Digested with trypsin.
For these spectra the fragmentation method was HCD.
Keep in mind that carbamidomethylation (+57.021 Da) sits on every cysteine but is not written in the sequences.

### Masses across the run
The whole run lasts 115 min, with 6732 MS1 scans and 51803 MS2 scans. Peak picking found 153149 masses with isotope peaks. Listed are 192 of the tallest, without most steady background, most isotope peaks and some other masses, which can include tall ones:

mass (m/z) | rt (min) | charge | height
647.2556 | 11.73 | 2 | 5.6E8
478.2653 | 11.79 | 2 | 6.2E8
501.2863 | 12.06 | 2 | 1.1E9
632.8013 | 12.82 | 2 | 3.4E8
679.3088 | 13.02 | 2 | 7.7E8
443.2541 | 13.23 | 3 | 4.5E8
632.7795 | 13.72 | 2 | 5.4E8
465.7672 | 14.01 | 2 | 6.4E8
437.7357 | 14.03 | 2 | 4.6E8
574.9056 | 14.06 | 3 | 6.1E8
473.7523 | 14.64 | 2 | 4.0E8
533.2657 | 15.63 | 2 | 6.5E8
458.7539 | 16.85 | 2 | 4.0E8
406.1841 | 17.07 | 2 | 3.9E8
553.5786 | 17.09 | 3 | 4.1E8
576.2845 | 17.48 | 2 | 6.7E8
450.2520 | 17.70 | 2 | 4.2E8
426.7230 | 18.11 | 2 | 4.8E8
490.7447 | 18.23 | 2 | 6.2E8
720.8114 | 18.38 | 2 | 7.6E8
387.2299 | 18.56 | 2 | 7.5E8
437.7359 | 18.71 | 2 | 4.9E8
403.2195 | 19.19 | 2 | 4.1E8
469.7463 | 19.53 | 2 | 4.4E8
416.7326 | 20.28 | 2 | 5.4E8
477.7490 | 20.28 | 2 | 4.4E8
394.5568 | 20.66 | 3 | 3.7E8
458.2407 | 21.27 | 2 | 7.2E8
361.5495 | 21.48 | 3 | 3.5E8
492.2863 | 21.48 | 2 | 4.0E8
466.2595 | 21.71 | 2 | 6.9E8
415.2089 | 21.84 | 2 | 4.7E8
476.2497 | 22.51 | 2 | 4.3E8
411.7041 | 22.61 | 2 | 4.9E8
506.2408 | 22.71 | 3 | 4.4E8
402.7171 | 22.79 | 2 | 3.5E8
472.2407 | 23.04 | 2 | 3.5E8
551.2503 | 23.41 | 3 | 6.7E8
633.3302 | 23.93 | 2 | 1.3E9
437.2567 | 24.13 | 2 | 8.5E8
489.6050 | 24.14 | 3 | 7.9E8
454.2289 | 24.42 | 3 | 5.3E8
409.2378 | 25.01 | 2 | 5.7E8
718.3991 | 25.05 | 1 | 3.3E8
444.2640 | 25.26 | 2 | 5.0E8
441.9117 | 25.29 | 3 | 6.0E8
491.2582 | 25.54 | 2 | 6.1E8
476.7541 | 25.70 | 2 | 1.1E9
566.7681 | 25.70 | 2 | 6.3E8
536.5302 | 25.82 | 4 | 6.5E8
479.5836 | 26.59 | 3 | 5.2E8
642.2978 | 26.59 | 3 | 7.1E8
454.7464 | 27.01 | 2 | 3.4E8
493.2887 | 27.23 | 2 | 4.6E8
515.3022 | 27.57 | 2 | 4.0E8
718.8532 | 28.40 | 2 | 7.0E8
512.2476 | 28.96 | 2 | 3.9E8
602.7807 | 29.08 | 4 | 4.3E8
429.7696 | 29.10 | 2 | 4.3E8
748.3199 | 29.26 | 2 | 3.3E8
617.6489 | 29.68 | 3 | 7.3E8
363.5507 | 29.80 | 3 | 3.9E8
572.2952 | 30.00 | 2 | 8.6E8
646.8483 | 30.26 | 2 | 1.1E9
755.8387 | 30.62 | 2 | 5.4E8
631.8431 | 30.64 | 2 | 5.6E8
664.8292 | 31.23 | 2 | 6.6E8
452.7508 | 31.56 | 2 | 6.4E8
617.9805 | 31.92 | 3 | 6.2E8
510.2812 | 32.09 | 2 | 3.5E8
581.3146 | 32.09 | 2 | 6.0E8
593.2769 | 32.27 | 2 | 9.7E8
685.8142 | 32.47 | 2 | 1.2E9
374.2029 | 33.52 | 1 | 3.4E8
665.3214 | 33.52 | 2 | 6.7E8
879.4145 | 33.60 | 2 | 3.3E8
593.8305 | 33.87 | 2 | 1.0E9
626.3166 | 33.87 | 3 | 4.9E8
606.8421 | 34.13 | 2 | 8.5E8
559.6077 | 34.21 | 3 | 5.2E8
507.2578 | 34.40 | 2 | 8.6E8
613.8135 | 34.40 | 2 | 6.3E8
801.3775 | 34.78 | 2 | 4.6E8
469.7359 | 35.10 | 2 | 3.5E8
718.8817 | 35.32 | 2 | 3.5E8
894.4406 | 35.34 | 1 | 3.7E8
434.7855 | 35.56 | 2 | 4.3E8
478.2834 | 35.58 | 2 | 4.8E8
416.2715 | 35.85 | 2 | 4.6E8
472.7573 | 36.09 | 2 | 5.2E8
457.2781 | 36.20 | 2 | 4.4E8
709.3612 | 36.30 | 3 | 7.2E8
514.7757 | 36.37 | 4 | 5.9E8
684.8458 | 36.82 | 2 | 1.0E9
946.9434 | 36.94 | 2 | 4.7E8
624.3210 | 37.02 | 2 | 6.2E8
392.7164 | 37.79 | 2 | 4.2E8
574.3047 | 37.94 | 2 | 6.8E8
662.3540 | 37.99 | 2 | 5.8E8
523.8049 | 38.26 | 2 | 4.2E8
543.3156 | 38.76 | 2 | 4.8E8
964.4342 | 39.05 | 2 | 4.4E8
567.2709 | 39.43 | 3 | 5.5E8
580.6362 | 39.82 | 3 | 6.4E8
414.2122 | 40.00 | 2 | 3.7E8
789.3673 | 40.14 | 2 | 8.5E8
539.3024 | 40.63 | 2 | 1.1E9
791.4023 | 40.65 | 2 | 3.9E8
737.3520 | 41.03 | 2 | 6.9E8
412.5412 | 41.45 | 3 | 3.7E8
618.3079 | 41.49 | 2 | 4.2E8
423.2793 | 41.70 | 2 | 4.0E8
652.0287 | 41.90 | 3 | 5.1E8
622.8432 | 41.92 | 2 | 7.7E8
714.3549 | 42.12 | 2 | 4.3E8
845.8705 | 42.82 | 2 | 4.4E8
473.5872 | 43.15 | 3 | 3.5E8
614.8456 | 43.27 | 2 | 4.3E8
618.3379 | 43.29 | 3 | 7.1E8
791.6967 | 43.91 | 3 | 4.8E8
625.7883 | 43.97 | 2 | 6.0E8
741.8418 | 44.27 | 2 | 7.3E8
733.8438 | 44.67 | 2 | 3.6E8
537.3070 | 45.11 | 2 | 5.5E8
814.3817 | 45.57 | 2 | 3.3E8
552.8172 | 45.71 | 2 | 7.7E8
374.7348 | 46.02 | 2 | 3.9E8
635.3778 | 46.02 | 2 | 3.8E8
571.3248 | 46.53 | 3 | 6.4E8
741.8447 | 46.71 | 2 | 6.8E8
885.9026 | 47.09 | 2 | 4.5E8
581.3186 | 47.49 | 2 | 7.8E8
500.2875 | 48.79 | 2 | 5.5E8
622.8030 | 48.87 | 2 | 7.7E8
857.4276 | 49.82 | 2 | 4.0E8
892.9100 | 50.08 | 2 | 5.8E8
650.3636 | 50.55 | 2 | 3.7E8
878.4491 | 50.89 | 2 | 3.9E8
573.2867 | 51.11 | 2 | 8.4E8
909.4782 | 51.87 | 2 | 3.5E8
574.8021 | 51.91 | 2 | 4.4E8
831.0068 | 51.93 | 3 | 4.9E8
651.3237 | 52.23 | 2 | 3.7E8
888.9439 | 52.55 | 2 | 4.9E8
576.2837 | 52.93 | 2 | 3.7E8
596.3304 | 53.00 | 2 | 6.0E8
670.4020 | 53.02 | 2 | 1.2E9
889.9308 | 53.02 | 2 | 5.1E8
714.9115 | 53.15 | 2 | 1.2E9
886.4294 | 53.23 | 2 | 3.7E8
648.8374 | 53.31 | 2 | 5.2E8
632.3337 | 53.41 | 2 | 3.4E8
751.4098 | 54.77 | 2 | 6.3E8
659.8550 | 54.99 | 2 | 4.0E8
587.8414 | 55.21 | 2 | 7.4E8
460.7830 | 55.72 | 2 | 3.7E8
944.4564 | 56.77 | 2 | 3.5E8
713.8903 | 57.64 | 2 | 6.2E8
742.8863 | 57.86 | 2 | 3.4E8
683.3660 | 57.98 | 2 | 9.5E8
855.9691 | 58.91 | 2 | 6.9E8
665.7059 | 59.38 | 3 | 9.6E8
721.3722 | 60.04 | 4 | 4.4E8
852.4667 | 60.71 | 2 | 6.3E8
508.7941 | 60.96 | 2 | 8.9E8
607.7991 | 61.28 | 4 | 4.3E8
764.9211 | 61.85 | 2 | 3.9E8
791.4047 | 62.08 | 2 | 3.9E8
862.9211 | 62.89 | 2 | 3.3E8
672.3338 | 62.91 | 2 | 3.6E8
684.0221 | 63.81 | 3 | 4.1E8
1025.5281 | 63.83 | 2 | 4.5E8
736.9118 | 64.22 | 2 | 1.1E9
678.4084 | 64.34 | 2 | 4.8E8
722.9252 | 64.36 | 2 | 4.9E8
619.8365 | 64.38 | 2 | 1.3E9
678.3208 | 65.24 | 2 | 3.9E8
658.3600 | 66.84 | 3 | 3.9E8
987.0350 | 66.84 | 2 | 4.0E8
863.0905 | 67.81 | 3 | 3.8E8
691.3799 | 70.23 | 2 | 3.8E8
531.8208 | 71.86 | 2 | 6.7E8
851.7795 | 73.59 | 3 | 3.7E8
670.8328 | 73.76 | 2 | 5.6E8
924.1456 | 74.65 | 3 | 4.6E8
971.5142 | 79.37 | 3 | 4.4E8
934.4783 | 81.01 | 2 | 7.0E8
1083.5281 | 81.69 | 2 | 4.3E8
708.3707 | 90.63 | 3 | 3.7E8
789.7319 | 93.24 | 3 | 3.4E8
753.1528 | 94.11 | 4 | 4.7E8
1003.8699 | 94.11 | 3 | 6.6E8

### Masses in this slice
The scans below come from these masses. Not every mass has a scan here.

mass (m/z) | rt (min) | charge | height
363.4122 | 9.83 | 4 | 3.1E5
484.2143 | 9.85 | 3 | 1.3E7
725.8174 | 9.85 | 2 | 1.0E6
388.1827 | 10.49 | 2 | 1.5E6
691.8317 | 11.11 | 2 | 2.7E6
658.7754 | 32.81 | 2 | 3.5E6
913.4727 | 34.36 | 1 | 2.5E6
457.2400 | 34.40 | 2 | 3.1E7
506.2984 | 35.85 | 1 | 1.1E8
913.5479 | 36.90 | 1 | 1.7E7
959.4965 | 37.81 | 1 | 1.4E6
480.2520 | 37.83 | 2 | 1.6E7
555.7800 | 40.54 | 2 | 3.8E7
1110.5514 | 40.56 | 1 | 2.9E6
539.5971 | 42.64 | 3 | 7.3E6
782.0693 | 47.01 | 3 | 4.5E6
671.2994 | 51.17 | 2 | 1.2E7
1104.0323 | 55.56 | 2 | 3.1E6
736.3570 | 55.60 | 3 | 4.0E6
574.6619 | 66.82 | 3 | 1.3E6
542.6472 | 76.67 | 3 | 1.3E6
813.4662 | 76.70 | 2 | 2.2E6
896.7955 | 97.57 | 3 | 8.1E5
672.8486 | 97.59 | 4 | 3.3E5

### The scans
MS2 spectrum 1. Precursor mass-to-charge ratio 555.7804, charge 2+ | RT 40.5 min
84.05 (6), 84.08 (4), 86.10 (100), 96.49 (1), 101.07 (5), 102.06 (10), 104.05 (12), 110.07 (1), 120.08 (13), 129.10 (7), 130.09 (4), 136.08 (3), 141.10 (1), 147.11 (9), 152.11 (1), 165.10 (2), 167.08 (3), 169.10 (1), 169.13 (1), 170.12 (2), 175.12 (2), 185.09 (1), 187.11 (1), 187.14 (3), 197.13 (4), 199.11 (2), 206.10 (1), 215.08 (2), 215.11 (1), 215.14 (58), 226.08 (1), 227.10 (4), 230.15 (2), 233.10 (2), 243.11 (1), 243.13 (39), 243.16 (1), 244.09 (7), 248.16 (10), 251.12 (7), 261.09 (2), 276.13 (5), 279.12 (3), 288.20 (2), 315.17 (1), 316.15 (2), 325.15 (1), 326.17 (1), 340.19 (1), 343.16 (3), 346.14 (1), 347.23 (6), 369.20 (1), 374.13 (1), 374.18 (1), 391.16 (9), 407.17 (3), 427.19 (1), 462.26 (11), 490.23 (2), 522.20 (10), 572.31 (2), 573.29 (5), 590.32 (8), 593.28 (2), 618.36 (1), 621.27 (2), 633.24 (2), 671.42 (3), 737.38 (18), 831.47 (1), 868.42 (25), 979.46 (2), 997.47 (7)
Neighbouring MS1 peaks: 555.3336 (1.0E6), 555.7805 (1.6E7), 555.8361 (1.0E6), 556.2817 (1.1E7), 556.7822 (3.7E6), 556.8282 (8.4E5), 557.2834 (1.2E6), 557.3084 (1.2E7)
Annotation:
147.11,y1
248.16,y2
347.23,y3
462.26,y4
590.32,y5
737.38,y6
369.20,y6^2
868.42,y7
997.47,y8
243.13,b2
374.18,b3
129.10,y1-H2O
130.09,y1-NH3
230.15,y2-H2O
572.31,y5-H2O
573.29,y5-NH3
979.46,y8-H2O
490.23,y8-H2O^2
215.14,a2
233.10,int. EM-CO
244.09,int. QD
251.12,int. MF-CO
261.09,int. EM
276.13,int. FQ
279.12,int. MF
316.15,int. DVT
343.16,int. QDV
391.16,int. FQD
407.17,int. MFQ
522.20,int. MFQD
84.05,imm. E-H2O
84.08,imm. K-NH3
86.10,imm. L/I
101.07,imm. Q
102.06,imm. E
104.05,imm. M
120.08,imm. F
Interpretation: LEMFQDVTK
Match confidence: confident
Could also be: none found

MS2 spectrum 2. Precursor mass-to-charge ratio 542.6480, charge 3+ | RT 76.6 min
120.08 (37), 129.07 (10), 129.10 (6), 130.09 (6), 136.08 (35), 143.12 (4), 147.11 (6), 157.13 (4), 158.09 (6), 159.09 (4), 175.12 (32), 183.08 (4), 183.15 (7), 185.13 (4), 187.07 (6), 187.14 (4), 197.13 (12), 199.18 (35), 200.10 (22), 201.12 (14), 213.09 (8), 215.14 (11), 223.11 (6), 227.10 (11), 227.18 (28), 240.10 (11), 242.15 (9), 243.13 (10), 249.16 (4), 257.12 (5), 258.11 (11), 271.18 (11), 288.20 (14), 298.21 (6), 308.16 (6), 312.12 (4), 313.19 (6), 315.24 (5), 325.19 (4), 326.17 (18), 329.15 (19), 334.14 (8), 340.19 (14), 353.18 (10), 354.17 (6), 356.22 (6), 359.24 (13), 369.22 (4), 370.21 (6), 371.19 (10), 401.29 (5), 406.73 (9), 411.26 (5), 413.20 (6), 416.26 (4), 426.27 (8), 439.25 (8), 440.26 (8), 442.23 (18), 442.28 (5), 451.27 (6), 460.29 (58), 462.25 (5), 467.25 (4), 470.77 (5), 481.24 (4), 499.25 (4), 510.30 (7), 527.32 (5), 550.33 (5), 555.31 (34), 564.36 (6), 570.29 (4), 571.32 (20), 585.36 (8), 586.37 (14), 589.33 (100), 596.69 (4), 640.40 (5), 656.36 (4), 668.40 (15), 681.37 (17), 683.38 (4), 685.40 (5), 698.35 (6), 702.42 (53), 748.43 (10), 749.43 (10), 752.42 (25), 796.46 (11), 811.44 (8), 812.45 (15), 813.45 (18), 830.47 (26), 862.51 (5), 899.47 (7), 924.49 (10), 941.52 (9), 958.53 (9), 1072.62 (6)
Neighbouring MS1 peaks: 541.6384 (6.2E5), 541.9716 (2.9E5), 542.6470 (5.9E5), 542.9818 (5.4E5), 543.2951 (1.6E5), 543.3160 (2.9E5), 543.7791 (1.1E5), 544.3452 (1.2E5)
Annotation:
175.12,y1
288.20,y2
359.24,y3
460.29,y4
589.33,y5
702.42,y6
830.47,y7
958.53,y8
227.18,b2
298.21,b3
426.27,b4
555.31,b5
668.40,b6
796.46,b7
158.09,y1-NH3
271.18,y2-NH3
571.32,y5-H2O
813.45,y7-NH3
406.73,y7-H2O^2
470.77,y8-H2O^2
656.36,y11-NH3^2
199.18,a2
527.32,a5
157.13,int. LA-CO
185.13,int. LA
200.10,int. AQ
215.14,int. EL-CO
240.10,int. QE-H2O
242.15,int. LQ
243.13,int. EL
257.12,int. QQ
258.11,int. QE
313.19,int. LAQ
329.15,int. AQE
353.18,int. QEL-H2O
370.21,int. LQQ
371.19,int. QEL
442.23,int. LAQE
499.25,int. QELQ
Interpretation: LLAQELQQLETALR
Match confidence: confident
Could also be: none found

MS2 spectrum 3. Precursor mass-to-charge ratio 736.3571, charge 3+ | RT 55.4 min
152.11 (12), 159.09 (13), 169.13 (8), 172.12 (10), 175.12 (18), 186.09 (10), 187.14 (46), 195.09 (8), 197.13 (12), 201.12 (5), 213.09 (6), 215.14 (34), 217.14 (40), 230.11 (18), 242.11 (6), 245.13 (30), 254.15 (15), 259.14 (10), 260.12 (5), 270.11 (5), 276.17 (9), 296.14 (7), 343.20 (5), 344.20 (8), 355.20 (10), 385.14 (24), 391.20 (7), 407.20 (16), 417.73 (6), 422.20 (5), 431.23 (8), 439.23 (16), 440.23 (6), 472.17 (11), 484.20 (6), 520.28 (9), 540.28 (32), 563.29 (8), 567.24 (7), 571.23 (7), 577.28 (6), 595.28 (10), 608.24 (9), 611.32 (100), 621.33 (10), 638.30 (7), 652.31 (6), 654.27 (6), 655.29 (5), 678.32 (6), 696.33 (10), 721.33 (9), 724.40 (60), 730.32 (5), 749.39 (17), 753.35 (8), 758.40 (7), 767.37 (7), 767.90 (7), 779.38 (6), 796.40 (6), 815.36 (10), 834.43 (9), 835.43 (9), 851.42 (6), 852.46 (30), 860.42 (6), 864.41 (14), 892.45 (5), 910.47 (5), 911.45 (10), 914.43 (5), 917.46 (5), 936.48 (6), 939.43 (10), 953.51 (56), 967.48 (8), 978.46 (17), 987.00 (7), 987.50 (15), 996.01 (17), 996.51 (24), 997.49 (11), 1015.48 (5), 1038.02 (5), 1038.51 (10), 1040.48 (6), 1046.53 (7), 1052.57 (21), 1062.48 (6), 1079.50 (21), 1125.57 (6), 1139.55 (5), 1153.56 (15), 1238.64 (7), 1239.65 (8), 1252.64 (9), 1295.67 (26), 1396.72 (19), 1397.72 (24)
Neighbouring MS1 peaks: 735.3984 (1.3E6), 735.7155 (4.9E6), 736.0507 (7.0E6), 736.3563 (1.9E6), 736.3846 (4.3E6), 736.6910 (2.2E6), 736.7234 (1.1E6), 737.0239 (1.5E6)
Annotation:
407.20,y3
520.28,y4
621.33,y5
749.39,y7
864.41,y8
978.46,y9
1079.50,y10
1038.51,y20^2
245.13,b2
344.20,b3
431.23,b4
815.36,b8
914.43,b9
1015.48,b10
1062.48,y10-NH3
217.14,a2
Interpretation: MLVSPDGDVTITNDGATIMEK
Match confidence: confident
Could also be: none found
Further peaks fit a co-eluting peptide: LTGTLEGHTGWVTQIATYTR (3+), giving y1 175.12, b2 215.14, y2 276.17, y3 439.23, y4 540.28, y5 611.32, y6 724.40, y7 852.46, b9 910.47, y8 953.51, b10 967.48, y9 1052.57, b11 1153.56, b12 1252.64, y11 1295.67, y12 1396.72

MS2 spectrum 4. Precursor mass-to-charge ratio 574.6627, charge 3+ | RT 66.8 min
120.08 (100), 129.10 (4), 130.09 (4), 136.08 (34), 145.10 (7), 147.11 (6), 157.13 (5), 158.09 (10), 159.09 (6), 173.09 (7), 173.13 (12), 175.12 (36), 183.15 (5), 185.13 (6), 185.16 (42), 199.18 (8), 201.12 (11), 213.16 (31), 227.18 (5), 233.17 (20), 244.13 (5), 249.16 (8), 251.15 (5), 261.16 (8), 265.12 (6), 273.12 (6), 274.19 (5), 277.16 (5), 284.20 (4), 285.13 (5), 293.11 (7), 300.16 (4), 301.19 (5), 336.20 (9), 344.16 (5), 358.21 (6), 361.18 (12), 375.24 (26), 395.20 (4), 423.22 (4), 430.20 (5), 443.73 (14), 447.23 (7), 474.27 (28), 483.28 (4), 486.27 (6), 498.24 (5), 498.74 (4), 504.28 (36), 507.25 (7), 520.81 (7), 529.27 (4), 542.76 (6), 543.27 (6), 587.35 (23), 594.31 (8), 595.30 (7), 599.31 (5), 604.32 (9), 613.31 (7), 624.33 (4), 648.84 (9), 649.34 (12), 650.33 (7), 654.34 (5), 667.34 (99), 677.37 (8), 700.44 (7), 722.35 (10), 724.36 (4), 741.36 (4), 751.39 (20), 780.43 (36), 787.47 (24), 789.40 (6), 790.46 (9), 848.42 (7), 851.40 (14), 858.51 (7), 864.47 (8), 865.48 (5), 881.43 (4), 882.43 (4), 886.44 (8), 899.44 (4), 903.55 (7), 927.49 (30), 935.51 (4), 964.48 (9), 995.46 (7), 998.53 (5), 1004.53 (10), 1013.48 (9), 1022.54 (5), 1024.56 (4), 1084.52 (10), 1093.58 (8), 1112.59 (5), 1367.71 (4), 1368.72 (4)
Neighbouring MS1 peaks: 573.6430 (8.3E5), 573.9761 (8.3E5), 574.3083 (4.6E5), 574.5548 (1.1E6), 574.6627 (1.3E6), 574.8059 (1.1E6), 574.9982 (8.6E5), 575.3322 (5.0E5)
Annotation:
175.12,y1
361.18,y3
474.27,y4
587.35,y5
700.44,y6
787.47,y7
858.51,y8
336.20,b3
483.28,b4
751.39,b7
864.47,b8
935.51,b9
1022.54,b10
158.09,y1-NH3
273.12,y2-NH3
344.16,y3-NH3
1004.53,b10-H2O
300.16,int. IAD
120.08,imm. F
Interpretation: VVHFGPNLASLLIADR
Match confidence: confident
Could also be: none found
Further peaks fit a co-eluting peptide: VLAQGIHFSASNAAFLYETVR (4+), giving b2 213.16, y2 274.19, b3 284.20, y3 375.24, y4 504.28, y5 667.34, y6 780.43, y7 927.49, y8 998.53, b10 1024.56, b14 1367.71

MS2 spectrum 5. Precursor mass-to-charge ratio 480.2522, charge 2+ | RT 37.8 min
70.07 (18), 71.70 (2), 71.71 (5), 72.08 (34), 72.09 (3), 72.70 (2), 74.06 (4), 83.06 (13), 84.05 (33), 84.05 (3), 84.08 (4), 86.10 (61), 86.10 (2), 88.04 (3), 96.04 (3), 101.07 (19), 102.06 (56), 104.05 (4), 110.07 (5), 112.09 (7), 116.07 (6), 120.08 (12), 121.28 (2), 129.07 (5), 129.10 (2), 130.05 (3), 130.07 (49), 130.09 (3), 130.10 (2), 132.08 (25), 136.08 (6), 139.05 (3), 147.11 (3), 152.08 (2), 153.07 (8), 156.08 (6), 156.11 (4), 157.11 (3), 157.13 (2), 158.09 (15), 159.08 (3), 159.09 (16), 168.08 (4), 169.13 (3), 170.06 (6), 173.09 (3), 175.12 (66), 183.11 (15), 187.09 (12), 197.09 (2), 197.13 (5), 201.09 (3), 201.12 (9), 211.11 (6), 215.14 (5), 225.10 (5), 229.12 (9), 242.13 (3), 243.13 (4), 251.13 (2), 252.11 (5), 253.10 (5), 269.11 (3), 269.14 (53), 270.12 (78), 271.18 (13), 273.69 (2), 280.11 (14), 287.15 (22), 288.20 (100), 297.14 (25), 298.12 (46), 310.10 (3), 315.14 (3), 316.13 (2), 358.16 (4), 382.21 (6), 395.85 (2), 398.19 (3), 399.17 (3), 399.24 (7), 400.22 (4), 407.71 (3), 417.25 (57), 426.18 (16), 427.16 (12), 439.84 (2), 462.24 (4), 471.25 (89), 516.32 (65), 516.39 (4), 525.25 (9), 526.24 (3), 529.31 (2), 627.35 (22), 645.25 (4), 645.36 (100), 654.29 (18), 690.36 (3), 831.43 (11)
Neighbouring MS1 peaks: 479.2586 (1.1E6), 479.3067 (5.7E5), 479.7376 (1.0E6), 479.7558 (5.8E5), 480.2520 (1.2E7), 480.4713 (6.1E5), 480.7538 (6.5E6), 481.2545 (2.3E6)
Annotation:
175.12,y1
288.20,y2
417.25,y3
516.32,y4
645.36,y5
831.43,y6
315.14,b2
157.11,y1-H2O
158.09,y1-NH3
271.18,y2-NH3
399.24,y3-H2O
400.22,y3-NH3
627.35,y5-H2O
407.71,y6-NH3^2
297.14,b2-H2O
298.12,b2-NH3
426.18,b3-H2O
427.16,b3-NH3
525.25,b4-H2O
654.29,b5-H2O
101.07,a1
287.15,a2
471.25,precursor-H2O^2
201.12,int. EV-CO
211.11,int. EV-H2O
215.14,int. EI-CO
229.12,int. EV
243.13,int. EI
316.13,int. WE
358.16,int. EVE
72.08,imm. V
84.05,imm. E-H2O
86.10,imm. L/I
102.06,imm. E
112.09,imm. R-NH3
159.09,imm. W
Interpretation: QWEVEIR
Match confidence: confident
Could also be: none found

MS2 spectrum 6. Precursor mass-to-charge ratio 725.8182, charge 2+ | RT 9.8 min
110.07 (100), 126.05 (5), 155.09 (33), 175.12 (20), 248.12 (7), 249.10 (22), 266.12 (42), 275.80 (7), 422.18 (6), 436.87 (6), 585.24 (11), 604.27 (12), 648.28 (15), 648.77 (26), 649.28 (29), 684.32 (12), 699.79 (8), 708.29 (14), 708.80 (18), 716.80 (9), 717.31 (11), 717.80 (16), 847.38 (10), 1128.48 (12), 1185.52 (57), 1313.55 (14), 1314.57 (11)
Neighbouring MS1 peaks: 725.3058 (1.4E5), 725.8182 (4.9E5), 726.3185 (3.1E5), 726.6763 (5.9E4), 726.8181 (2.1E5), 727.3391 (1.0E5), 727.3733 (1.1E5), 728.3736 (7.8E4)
Annotation:
175.12,y1
585.24,y4
684.32,y5
847.38,y6
1128.48,y9
1185.52,y10
1313.55,y11
266.12,b2
604.27,b6
648.28,y11-H2O^2
648.77,y11-NH3^2
248.12,b2-H2O
249.10,b2-NH3
717.31,precursor-NH3^2
110.07,imm. H
649.28,y11-NH3^2+i
Interpretation: HQGSGHYVCSYR
Match confidence: confident
Could also be: none found

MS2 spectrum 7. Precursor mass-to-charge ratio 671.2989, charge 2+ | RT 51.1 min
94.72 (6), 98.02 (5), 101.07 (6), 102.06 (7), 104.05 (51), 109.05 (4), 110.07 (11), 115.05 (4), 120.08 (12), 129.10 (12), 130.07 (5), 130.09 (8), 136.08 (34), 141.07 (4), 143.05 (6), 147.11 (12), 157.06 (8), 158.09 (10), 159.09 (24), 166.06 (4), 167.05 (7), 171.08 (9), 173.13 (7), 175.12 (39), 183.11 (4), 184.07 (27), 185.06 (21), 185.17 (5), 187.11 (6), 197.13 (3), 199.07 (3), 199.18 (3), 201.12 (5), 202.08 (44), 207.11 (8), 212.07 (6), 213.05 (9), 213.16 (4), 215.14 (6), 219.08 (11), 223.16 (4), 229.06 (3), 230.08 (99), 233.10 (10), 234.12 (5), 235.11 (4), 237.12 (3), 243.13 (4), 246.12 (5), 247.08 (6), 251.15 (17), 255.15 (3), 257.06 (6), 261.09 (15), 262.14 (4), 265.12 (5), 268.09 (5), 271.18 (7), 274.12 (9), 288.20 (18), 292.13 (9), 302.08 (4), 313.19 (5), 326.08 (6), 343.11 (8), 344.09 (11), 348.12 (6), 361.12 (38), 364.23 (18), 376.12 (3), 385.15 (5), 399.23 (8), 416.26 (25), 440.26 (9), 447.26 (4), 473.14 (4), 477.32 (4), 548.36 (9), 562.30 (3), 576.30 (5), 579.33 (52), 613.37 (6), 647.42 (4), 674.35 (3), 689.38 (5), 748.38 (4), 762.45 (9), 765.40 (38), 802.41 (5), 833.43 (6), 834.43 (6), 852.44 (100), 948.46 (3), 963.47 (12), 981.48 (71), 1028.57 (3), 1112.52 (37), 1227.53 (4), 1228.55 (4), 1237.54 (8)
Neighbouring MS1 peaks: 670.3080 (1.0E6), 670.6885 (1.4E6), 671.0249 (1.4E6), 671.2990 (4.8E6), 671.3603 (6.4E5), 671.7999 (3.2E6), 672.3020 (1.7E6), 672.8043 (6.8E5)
Annotation:
175.12,y1
288.20,y2
416.26,y3
579.33,y4
765.40,y5
852.44,y6
981.48,y7
1112.52,y8
230.08,b2
361.12,b3
158.09,y1-NH3
271.18,y2-NH3
399.23,y3-NH3
562.30,y4-NH3
748.38,y5-NH3
834.43,y6-H2O
963.47,y7-H2O
212.07,b2-H2O
213.05,b2-NH3
343.11,b3-H2O
344.09,b3-NH3
473.14,b4-NH3
202.08,a2
219.08,int. DM-CO
233.10,int. ME-CO
246.12,int. SW-CO
247.08,int. DM
261.09,int. ME
274.12,int. SW
292.13,int. YQ
348.12,int. MES
376.12,int. DME
101.07,imm. Q
102.06,imm. E
104.05,imm. M
136.08,imm. Y
159.09,imm. W
Interpretation: NDMESWYQLR
Match confidence: confident
Could also be: none found
Further peaks fit a co-eluting peptide: LHLIAVDVSNDGSLENSVK (3+), giving y1 147.11, b2 251.15, b3 364.23, y4 447.26, b4 477.32, b5 548.36, y5 576.30, b6 647.42, y6 689.38, b7 762.45, y8 833.43, y9 948.46

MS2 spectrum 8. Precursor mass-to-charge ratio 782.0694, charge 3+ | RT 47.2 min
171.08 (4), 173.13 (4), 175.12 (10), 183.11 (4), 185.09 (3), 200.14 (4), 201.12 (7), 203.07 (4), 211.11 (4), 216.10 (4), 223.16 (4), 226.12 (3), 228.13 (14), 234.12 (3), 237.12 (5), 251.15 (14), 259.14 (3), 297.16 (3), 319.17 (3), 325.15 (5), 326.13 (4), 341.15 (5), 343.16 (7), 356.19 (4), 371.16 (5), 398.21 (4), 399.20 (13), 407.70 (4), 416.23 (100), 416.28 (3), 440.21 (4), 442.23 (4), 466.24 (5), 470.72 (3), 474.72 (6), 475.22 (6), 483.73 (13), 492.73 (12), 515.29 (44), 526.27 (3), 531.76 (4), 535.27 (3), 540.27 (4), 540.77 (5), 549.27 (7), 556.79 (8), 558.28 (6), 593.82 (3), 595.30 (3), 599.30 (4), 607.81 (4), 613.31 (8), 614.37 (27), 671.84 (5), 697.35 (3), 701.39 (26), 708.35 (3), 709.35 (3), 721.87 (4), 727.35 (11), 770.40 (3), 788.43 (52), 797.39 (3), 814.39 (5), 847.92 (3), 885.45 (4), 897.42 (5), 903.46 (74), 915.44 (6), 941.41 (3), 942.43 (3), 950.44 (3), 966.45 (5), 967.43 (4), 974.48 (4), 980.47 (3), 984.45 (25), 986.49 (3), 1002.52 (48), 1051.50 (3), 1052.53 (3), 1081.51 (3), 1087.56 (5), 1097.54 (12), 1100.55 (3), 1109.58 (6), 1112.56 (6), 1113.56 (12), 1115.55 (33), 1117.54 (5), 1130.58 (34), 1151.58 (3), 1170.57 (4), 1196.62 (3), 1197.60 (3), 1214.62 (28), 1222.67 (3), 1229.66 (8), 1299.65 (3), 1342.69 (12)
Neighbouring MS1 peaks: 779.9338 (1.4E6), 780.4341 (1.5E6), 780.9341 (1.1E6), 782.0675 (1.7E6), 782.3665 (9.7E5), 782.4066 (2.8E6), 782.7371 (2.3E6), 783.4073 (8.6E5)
Annotation:
175.12,y1
319.17,y3
416.23,y4
515.29,y5
614.37,y6
701.39,y7
788.43,y8
903.46,y9
1002.52,y10
1130.58,y11
1229.66,y12
251.15,b2
466.24,b5
613.31,b6
727.35,b7
814.39,b8
407.70,b8^2
915.44,b9
1115.55,b11
558.28,b11^2
1214.62,b12
607.81,b12^2
1342.69,b13
671.84,b13^2
398.21,y4-H2O
399.20,y4-NH3
885.45,y9-H2O
1112.56,y11-H2O
1113.56,y11-NH3
556.79,y11-H2O^2
595.30,b6-H2O
709.35,b7-H2O
897.42,b9-H2O
984.45,b10-H2O
492.73,b10-H2O^2
1097.54,b11-H2O
549.27,b11-H2O^2
1196.62,b12-H2O
1197.60,b12-NH3
599.30,b12-NH3^2
223.16,a2
1087.56,a11
173.13,int. SL-CO
183.11,int. SL-H2O
185.09,int. PS
200.14,int. VQ-CO
201.12,int. SL
203.07,int. DS
216.10,int. SGA
228.13,int. VQ
343.16,int. QVD
442.23,int. VQVD
Interpretation: LHSGAFNSTSLVQVDSSVVPSGR
Match confidence: confident
Could also be: none found

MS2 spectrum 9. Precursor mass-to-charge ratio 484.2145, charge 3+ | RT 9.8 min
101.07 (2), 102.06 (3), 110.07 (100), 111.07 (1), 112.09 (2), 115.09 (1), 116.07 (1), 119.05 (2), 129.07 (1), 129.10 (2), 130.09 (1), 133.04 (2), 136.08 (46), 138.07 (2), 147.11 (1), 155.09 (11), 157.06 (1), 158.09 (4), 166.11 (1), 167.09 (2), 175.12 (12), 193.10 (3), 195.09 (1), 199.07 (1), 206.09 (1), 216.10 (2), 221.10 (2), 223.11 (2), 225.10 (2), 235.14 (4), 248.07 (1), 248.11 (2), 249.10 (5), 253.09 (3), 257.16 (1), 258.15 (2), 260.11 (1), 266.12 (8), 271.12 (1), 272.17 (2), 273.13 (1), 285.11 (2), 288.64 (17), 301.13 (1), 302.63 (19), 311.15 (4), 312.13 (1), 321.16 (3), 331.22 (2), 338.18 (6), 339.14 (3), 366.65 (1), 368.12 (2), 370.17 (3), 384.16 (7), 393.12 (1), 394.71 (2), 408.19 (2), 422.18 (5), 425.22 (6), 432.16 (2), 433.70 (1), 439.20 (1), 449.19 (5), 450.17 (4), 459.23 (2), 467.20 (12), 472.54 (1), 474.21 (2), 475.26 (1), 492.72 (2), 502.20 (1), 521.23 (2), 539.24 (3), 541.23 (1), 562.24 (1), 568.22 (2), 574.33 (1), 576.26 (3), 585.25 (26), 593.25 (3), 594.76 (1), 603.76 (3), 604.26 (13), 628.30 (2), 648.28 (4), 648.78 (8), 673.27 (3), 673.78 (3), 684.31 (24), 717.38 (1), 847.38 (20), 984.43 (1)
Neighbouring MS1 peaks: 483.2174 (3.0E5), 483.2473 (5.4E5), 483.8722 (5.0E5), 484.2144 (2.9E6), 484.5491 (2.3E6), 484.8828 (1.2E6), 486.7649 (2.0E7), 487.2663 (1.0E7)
The same neutral mass as scan 6, in a different charge state and at about the same time. Shared peaks include that scan's b2, b6, y1, y4, y5 and y6.
Annotation:
175.12,y1
338.18,y2
425.22,y3
585.25,y4
684.31,y5
847.38,y6
984.43,y7
492.72,y7^2
521.23,y8^2
266.12,b2
467.20,b5
604.26,b6
302.63,b6^2
384.16,b7^2
433.70,b8^2
158.09,y1-NH3
321.16,y2-NH3
408.19,y3-NH3
568.22,y4-NH3
648.28,y11-H2O^2
648.78,y11-NH3^2
248.11,b2-H2O
249.10,b2-NH3
449.19,b5-H2O
450.17,b5-NH3
225.10,b5-H2O^2
439.20,a5
576.26,a6
167.09,int. GH-CO
195.09,int. GH
248.07,int. CS
260.11,int. VC
273.13,int. HY-CO
301.13,int. HY
339.14,int. GSGH
101.07,imm. Q
110.07,imm. H
112.09,imm. R-NH3
133.04,imm. C(cam)
136.08,imm. Y
Interpretation: HQGSGHYVCSYR
Match confidence: confident
Could also be: none found

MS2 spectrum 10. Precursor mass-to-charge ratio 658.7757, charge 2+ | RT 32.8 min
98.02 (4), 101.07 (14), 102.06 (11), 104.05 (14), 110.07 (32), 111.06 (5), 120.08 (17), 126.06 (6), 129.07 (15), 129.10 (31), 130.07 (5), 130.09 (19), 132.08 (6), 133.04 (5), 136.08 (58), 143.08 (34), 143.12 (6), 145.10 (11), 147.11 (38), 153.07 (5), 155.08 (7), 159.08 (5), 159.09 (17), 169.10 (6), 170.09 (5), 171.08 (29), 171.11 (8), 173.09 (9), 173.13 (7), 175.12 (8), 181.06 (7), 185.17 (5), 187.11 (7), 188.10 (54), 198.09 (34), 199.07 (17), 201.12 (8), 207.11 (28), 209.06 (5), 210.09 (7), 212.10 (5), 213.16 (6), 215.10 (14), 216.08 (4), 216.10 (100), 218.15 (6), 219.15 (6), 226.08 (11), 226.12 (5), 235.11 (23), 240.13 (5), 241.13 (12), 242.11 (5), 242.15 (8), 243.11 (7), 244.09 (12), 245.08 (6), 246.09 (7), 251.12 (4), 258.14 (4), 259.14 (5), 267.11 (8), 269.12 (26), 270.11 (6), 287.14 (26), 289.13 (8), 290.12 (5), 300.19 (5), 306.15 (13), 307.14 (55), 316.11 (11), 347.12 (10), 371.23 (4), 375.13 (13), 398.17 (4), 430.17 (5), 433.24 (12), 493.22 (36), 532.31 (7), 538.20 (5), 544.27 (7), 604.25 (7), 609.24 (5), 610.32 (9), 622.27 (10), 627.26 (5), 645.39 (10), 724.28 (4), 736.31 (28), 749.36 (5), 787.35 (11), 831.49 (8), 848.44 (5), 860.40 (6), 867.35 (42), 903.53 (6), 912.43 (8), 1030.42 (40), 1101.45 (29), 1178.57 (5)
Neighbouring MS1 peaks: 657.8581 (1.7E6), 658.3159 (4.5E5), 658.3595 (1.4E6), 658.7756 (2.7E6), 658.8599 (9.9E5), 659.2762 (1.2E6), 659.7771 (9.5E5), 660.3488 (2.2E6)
Annotation:
147.11,y1
307.14,y2
493.22,y3
622.27,y4
736.31,y5
867.35,y6
1030.42,y7
1101.45,y8
216.10,b2
287.14,b3
129.10,y1-H2O
130.09,y1-NH3
289.13,y2-H2O
290.12,y2-NH3
604.25,y4-H2O
198.09,b2-H2O
199.07,b2-NH3
269.12,b3-H2O
270.11,b3-NH3
188.10,a2
259.14,a3
145.10,int. TA-CO
155.08,int. TA-H2O
173.09,int. TA
207.11,int. AY-CO
226.08,int. NE-H2O
235.11,int. AY
244.09,int. NE
246.09,int. MN
347.12,int. WC
375.13,int. MNE
430.17,int. NEW
538.20,int. YMNE
102.06,imm. E
104.05,imm. M
133.04,imm. C(cam)
136.08,imm. Y
159.09,imm. W
Interpretation: NTAYMNEWCK
Match confidence: confident
Could also be: none found

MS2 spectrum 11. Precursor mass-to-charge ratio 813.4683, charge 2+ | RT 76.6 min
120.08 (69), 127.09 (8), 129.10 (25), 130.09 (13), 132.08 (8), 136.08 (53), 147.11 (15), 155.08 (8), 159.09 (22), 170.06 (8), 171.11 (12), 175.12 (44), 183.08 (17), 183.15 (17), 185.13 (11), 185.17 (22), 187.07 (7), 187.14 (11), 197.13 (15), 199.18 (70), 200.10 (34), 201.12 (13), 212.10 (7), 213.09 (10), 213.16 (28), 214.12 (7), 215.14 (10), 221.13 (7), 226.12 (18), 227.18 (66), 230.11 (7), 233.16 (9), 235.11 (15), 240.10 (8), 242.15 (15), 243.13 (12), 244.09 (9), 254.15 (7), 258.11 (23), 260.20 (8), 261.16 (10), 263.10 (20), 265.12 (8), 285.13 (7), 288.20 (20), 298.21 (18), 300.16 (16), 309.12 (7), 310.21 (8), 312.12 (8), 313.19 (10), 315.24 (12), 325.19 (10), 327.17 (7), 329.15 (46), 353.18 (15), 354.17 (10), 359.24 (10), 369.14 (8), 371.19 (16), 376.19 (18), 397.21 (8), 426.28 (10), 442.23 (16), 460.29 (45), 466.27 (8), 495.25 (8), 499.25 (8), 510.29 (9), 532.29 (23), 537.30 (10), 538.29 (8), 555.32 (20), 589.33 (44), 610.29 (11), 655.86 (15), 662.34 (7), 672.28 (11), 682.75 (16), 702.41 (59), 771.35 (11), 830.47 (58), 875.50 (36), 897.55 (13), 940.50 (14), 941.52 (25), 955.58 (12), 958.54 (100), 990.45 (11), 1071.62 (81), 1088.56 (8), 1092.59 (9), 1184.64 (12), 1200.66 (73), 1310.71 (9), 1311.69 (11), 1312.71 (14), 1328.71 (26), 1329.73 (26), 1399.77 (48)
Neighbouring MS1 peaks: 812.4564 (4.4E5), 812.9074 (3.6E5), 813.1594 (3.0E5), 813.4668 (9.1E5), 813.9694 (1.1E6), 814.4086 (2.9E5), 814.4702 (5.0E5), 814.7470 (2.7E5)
Same neutral mass as scan 2, in a different charge state and at about the same time. Recurring here: scan 2's y1, y2, y3, y4, y5, y6, y7 and y8.
Annotation:
175.12,y1
288.20,y2
359.24,y3
460.29,y4
589.33,y5
702.41,y6
830.47,y7
958.54,y8
1071.62,y9
1200.66,y10
1328.71,y11
1399.77,y12
227.18,b2
298.21,b3
426.28,b4
555.32,b5
941.52,y8-NH3
1310.71,y11-H2O
1311.69,y11-NH3
655.86,y11-H2O^2
537.30,b5-H2O
538.29,b5-NH3
199.18,a2
185.13,int. LA
200.10,int. AQ
215.14,int. EL-CO
230.11,int. QE-CO
240.10,int. QE-H2O
242.15,int. LQ
243.13,int. EL
258.11,int. QE
313.19,int. LAQ
329.15,int. AQE
353.18,int. QEL-H2O
371.19,int. QEL
442.23,int. LAQE
499.25,int. QELQ
Interpretation: LLAQELQQLETALR
Match confidence: confident
Could also be: none found

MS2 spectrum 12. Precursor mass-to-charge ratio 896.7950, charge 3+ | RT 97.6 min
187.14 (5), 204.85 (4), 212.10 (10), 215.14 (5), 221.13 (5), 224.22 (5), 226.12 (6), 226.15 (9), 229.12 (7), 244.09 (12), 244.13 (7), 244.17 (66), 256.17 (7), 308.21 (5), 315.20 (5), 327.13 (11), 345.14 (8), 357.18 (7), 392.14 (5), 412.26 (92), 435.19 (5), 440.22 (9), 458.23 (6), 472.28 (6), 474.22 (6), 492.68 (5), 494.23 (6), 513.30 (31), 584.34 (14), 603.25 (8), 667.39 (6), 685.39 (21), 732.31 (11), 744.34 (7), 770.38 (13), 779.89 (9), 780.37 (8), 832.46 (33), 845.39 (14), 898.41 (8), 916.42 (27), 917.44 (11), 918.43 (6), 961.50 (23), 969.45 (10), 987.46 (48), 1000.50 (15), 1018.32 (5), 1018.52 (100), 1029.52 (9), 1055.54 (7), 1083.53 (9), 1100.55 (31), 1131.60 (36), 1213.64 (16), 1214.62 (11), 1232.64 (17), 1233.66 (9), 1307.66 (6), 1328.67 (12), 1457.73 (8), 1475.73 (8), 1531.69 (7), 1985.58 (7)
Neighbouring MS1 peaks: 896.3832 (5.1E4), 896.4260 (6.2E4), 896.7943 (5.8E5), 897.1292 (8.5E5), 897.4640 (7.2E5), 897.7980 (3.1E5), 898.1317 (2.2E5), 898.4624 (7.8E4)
Annotation:
244.17,y2
315.20,y3
412.26,y4
513.30,y5
584.34,y6
685.39,y7
832.46,y8
961.50,y9
1018.52,y10
1131.60,y11
1232.64,y12
1475.73,y14
244.13,b2
474.22,b4
603.25,b5
732.31,b6
845.39,b7
916.42,b8
987.46,b9
494.23,b9^2
1100.55,b10
1213.64,b11
1328.67,b12
226.15,y2-H2O
667.39,y7-H2O
1000.50,y10-H2O
1457.73,y14-H2O
226.12,b2-H2O
898.41,b8-H2O
969.45,b9-H2O
1083.53,b10-NH3
770.38,b14-H2O^2
187.14,int. TL-CO
215.14,int. TL
229.12,int. LD
244.09,int. DQ
256.17,int. LAA
327.13,int. DQT-H2O
345.14,int. DQT
357.18,int. LDQ
Interpretation: DKTEEELAALLDQTLGEFTATPAPK
Match confidence: confident
Could also be: none found

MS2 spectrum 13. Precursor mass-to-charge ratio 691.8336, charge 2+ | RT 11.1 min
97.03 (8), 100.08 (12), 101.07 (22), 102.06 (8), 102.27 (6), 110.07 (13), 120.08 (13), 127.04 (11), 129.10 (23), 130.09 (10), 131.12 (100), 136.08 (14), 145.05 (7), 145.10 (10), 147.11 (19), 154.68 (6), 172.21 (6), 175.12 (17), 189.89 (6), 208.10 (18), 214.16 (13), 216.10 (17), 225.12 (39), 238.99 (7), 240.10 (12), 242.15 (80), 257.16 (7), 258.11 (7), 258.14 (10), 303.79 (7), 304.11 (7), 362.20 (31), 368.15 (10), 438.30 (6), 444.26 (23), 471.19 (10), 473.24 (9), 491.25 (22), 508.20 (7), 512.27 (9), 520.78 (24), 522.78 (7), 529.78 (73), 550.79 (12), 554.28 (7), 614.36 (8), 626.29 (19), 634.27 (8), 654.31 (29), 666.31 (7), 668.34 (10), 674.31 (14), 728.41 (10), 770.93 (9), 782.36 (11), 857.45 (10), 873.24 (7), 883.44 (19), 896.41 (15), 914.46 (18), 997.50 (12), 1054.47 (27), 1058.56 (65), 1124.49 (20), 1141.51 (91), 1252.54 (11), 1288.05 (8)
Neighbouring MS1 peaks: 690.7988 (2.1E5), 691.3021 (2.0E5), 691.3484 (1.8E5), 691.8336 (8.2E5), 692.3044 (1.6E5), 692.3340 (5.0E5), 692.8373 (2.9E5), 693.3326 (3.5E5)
Annotation:
147.11,y1
362.20,y3
491.25,y4
654.31,y5
782.36,y6
896.41,y7
1054.47,y9
1141.51,y10
242.15,b2
129.10,y1-H2O
130.09,y1-NH3
257.16,y2-H2O
258.14,y2-NH3
473.24,y4-H2O
1124.49,y10-NH3
1252.54,y11-NH3
626.29,y11-H2O^2
225.12,b2-NH3
214.16,a2
101.07,imm. Q
102.06,imm. E
136.08,imm. Y
Interpretation: LQSGTNQYESQK
Match confidence: confident
Could also be: none found

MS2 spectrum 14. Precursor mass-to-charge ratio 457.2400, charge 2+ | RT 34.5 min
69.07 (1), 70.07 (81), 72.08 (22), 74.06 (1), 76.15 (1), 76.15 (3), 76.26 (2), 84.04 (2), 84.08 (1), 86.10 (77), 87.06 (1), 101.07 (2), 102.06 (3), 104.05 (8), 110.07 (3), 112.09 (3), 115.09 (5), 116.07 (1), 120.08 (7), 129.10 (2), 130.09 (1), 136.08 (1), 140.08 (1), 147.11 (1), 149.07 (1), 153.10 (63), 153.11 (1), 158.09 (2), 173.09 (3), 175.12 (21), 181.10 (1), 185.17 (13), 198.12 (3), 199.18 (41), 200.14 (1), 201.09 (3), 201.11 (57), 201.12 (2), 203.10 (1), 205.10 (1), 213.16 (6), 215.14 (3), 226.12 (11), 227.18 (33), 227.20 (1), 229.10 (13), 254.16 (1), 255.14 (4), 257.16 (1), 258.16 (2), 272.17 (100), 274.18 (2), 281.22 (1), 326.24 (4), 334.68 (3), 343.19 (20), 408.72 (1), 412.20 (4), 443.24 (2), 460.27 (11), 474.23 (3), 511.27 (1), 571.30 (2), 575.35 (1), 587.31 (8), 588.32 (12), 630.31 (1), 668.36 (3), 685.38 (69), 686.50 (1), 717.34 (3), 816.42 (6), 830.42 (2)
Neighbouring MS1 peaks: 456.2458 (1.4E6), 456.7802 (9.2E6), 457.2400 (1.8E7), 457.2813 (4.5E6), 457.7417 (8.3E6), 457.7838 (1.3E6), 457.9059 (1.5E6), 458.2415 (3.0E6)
Annotation:
175.12,y1
460.27,y3
588.32,y4
685.38,y5
343.19,y5^2
816.42,y6
408.72,y6^2
229.10,b2
158.09,y1-NH3
257.16,y2-NH3
443.24,y3-NH3
571.30,y4-NH3
668.36,y5-NH3
334.68,y5-NH3^2
201.11,a2
198.12,int. PQ-CO
226.12,int. PQ
412.20,int. PQW
511.27,int. PQWV
70.07,imm. P
72.08,imm. V
84.04,imm. Q-NH3
101.07,imm. Q
104.05,imm. M
112.09,imm. R-NH3
Interpretation: PMPQWVR
Match confidence: confident
Could also be: none found

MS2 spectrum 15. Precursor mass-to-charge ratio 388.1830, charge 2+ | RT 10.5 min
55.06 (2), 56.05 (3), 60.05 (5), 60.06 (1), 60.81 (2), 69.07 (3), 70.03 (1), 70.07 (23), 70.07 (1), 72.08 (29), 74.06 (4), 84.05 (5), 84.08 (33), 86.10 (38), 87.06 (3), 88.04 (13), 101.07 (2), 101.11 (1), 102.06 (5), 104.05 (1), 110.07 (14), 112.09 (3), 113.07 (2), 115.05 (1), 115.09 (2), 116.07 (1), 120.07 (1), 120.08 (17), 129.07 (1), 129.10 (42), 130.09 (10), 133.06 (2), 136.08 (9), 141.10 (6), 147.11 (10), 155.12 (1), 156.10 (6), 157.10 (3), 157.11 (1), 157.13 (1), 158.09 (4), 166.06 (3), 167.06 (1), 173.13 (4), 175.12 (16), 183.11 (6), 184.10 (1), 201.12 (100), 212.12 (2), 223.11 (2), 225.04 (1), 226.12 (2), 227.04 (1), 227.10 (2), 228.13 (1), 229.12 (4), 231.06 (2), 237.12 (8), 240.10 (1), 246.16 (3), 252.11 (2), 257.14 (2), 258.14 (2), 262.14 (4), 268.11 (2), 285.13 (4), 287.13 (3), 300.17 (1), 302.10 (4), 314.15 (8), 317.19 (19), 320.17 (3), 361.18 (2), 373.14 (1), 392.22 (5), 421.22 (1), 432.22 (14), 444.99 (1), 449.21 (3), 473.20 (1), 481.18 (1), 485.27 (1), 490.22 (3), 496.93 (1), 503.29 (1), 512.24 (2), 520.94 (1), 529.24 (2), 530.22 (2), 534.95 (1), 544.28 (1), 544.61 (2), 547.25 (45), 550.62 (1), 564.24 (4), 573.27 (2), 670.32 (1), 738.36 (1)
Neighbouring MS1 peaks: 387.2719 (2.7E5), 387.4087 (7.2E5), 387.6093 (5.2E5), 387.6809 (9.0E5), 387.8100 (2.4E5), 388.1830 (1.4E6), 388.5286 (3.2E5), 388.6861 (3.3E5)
Annotation:
175.12,y1
246.16,y2
317.19,y3
432.22,y4
547.25,y5
229.12,b2
157.11,y1-H2O
158.09,y1-NH3
300.17,y3-NH3
529.24,y5-H2O
530.22,y5-NH3
88.04,a1
201.12,a2
231.06,int. DD
302.10,int. DDA
373.14,int. DDAA
86.10,imm. L/I
112.09,imm. R-NH3
Interpretation: DIDDAAR
Match confidence: confident
Could also be: none found

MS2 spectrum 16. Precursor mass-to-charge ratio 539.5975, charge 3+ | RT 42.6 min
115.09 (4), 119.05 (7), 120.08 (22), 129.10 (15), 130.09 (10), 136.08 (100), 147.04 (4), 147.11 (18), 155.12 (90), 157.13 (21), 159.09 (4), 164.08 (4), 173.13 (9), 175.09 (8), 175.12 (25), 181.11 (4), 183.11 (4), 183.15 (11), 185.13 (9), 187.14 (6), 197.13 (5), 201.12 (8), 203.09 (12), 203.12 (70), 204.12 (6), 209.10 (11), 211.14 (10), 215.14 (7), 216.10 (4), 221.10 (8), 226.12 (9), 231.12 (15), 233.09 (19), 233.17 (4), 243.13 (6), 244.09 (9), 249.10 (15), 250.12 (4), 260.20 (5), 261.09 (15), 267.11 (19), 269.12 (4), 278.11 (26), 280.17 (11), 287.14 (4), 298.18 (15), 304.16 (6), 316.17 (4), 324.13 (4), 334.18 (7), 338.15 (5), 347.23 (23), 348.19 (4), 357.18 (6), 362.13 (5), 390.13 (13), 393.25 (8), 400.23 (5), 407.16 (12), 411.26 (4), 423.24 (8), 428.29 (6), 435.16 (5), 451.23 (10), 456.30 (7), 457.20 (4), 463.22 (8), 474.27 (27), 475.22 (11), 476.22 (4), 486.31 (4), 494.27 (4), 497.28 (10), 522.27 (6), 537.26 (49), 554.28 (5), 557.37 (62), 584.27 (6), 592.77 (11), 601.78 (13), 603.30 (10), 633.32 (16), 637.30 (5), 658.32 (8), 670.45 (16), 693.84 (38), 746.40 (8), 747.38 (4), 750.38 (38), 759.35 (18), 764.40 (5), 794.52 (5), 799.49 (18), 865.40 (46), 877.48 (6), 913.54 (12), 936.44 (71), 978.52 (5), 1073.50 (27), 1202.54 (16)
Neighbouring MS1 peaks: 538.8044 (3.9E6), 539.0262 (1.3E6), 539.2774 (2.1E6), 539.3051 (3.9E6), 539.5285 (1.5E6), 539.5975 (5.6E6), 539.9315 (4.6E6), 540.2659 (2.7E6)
Annotation:
175.12,y1
304.16,y2
474.27,y4
603.30,y5
750.38,y6
865.40,y7
936.44,y8
1073.50,y9
537.26,y9^2
1202.54,y10
601.78,y10^2
658.32,y11^2
693.84,y12^2
759.35,y13^2
231.12,b2
287.14,y2-NH3
592.77,y10-H2O^2
203.12,a2
316.17,int. MAI
324.13,int. HAD
338.15,int. EHA
451.23,int. AIEH
120.08,imm. F
204.12,a2+i
Interpretation: VMAIEHADFEGIER
Match confidence: confident
Could also be: none found
Further peaks fit a co-eluting peptide: YNELPISIK (2+), giving y1 147.11, y2 260.20, b2 278.11, y3 347.23, b3 407.16, y5 557.37, y6 670.45, y7 799.49

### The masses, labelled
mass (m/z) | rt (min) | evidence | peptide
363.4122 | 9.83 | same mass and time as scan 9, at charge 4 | HQGSGHYVCSYR
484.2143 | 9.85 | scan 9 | HQGSGHYVCSYR
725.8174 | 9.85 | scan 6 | HQGSGHYVCSYR
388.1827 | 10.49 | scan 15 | DIDDAAR
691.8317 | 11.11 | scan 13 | LQSGTNQYESQK
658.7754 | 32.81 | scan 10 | NTAYMNEWCK
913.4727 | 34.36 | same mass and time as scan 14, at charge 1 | PMPQWVR
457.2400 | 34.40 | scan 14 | PMPQWVR
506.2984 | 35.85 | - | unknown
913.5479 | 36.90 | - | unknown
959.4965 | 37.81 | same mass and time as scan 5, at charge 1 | QWEVEIR
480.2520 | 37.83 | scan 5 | QWEVEIR
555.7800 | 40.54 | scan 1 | LEMFQDVTK
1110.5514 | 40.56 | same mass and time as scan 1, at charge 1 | LEMFQDVTK
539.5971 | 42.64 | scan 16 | VMAIEHADFEGIER
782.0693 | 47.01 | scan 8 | LHSGAFNSTSLVQVDSSVVPSGR
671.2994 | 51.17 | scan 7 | NDMESWYQLR
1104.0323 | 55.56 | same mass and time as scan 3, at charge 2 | MLVSPDGDVTITNDGATIMEK
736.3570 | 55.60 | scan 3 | MLVSPDGDVTITNDGATIMEK
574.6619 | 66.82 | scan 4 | VVHFGPNLASLLIADR
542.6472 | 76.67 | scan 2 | LLAQELQQLETALR
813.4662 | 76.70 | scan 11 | LLAQELQQLETALR
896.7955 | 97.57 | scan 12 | DKTEEELAALLDQTLGEFTATPAPK
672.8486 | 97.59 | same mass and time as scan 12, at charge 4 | DKTEEELAALLDQTLGEFTATPAPK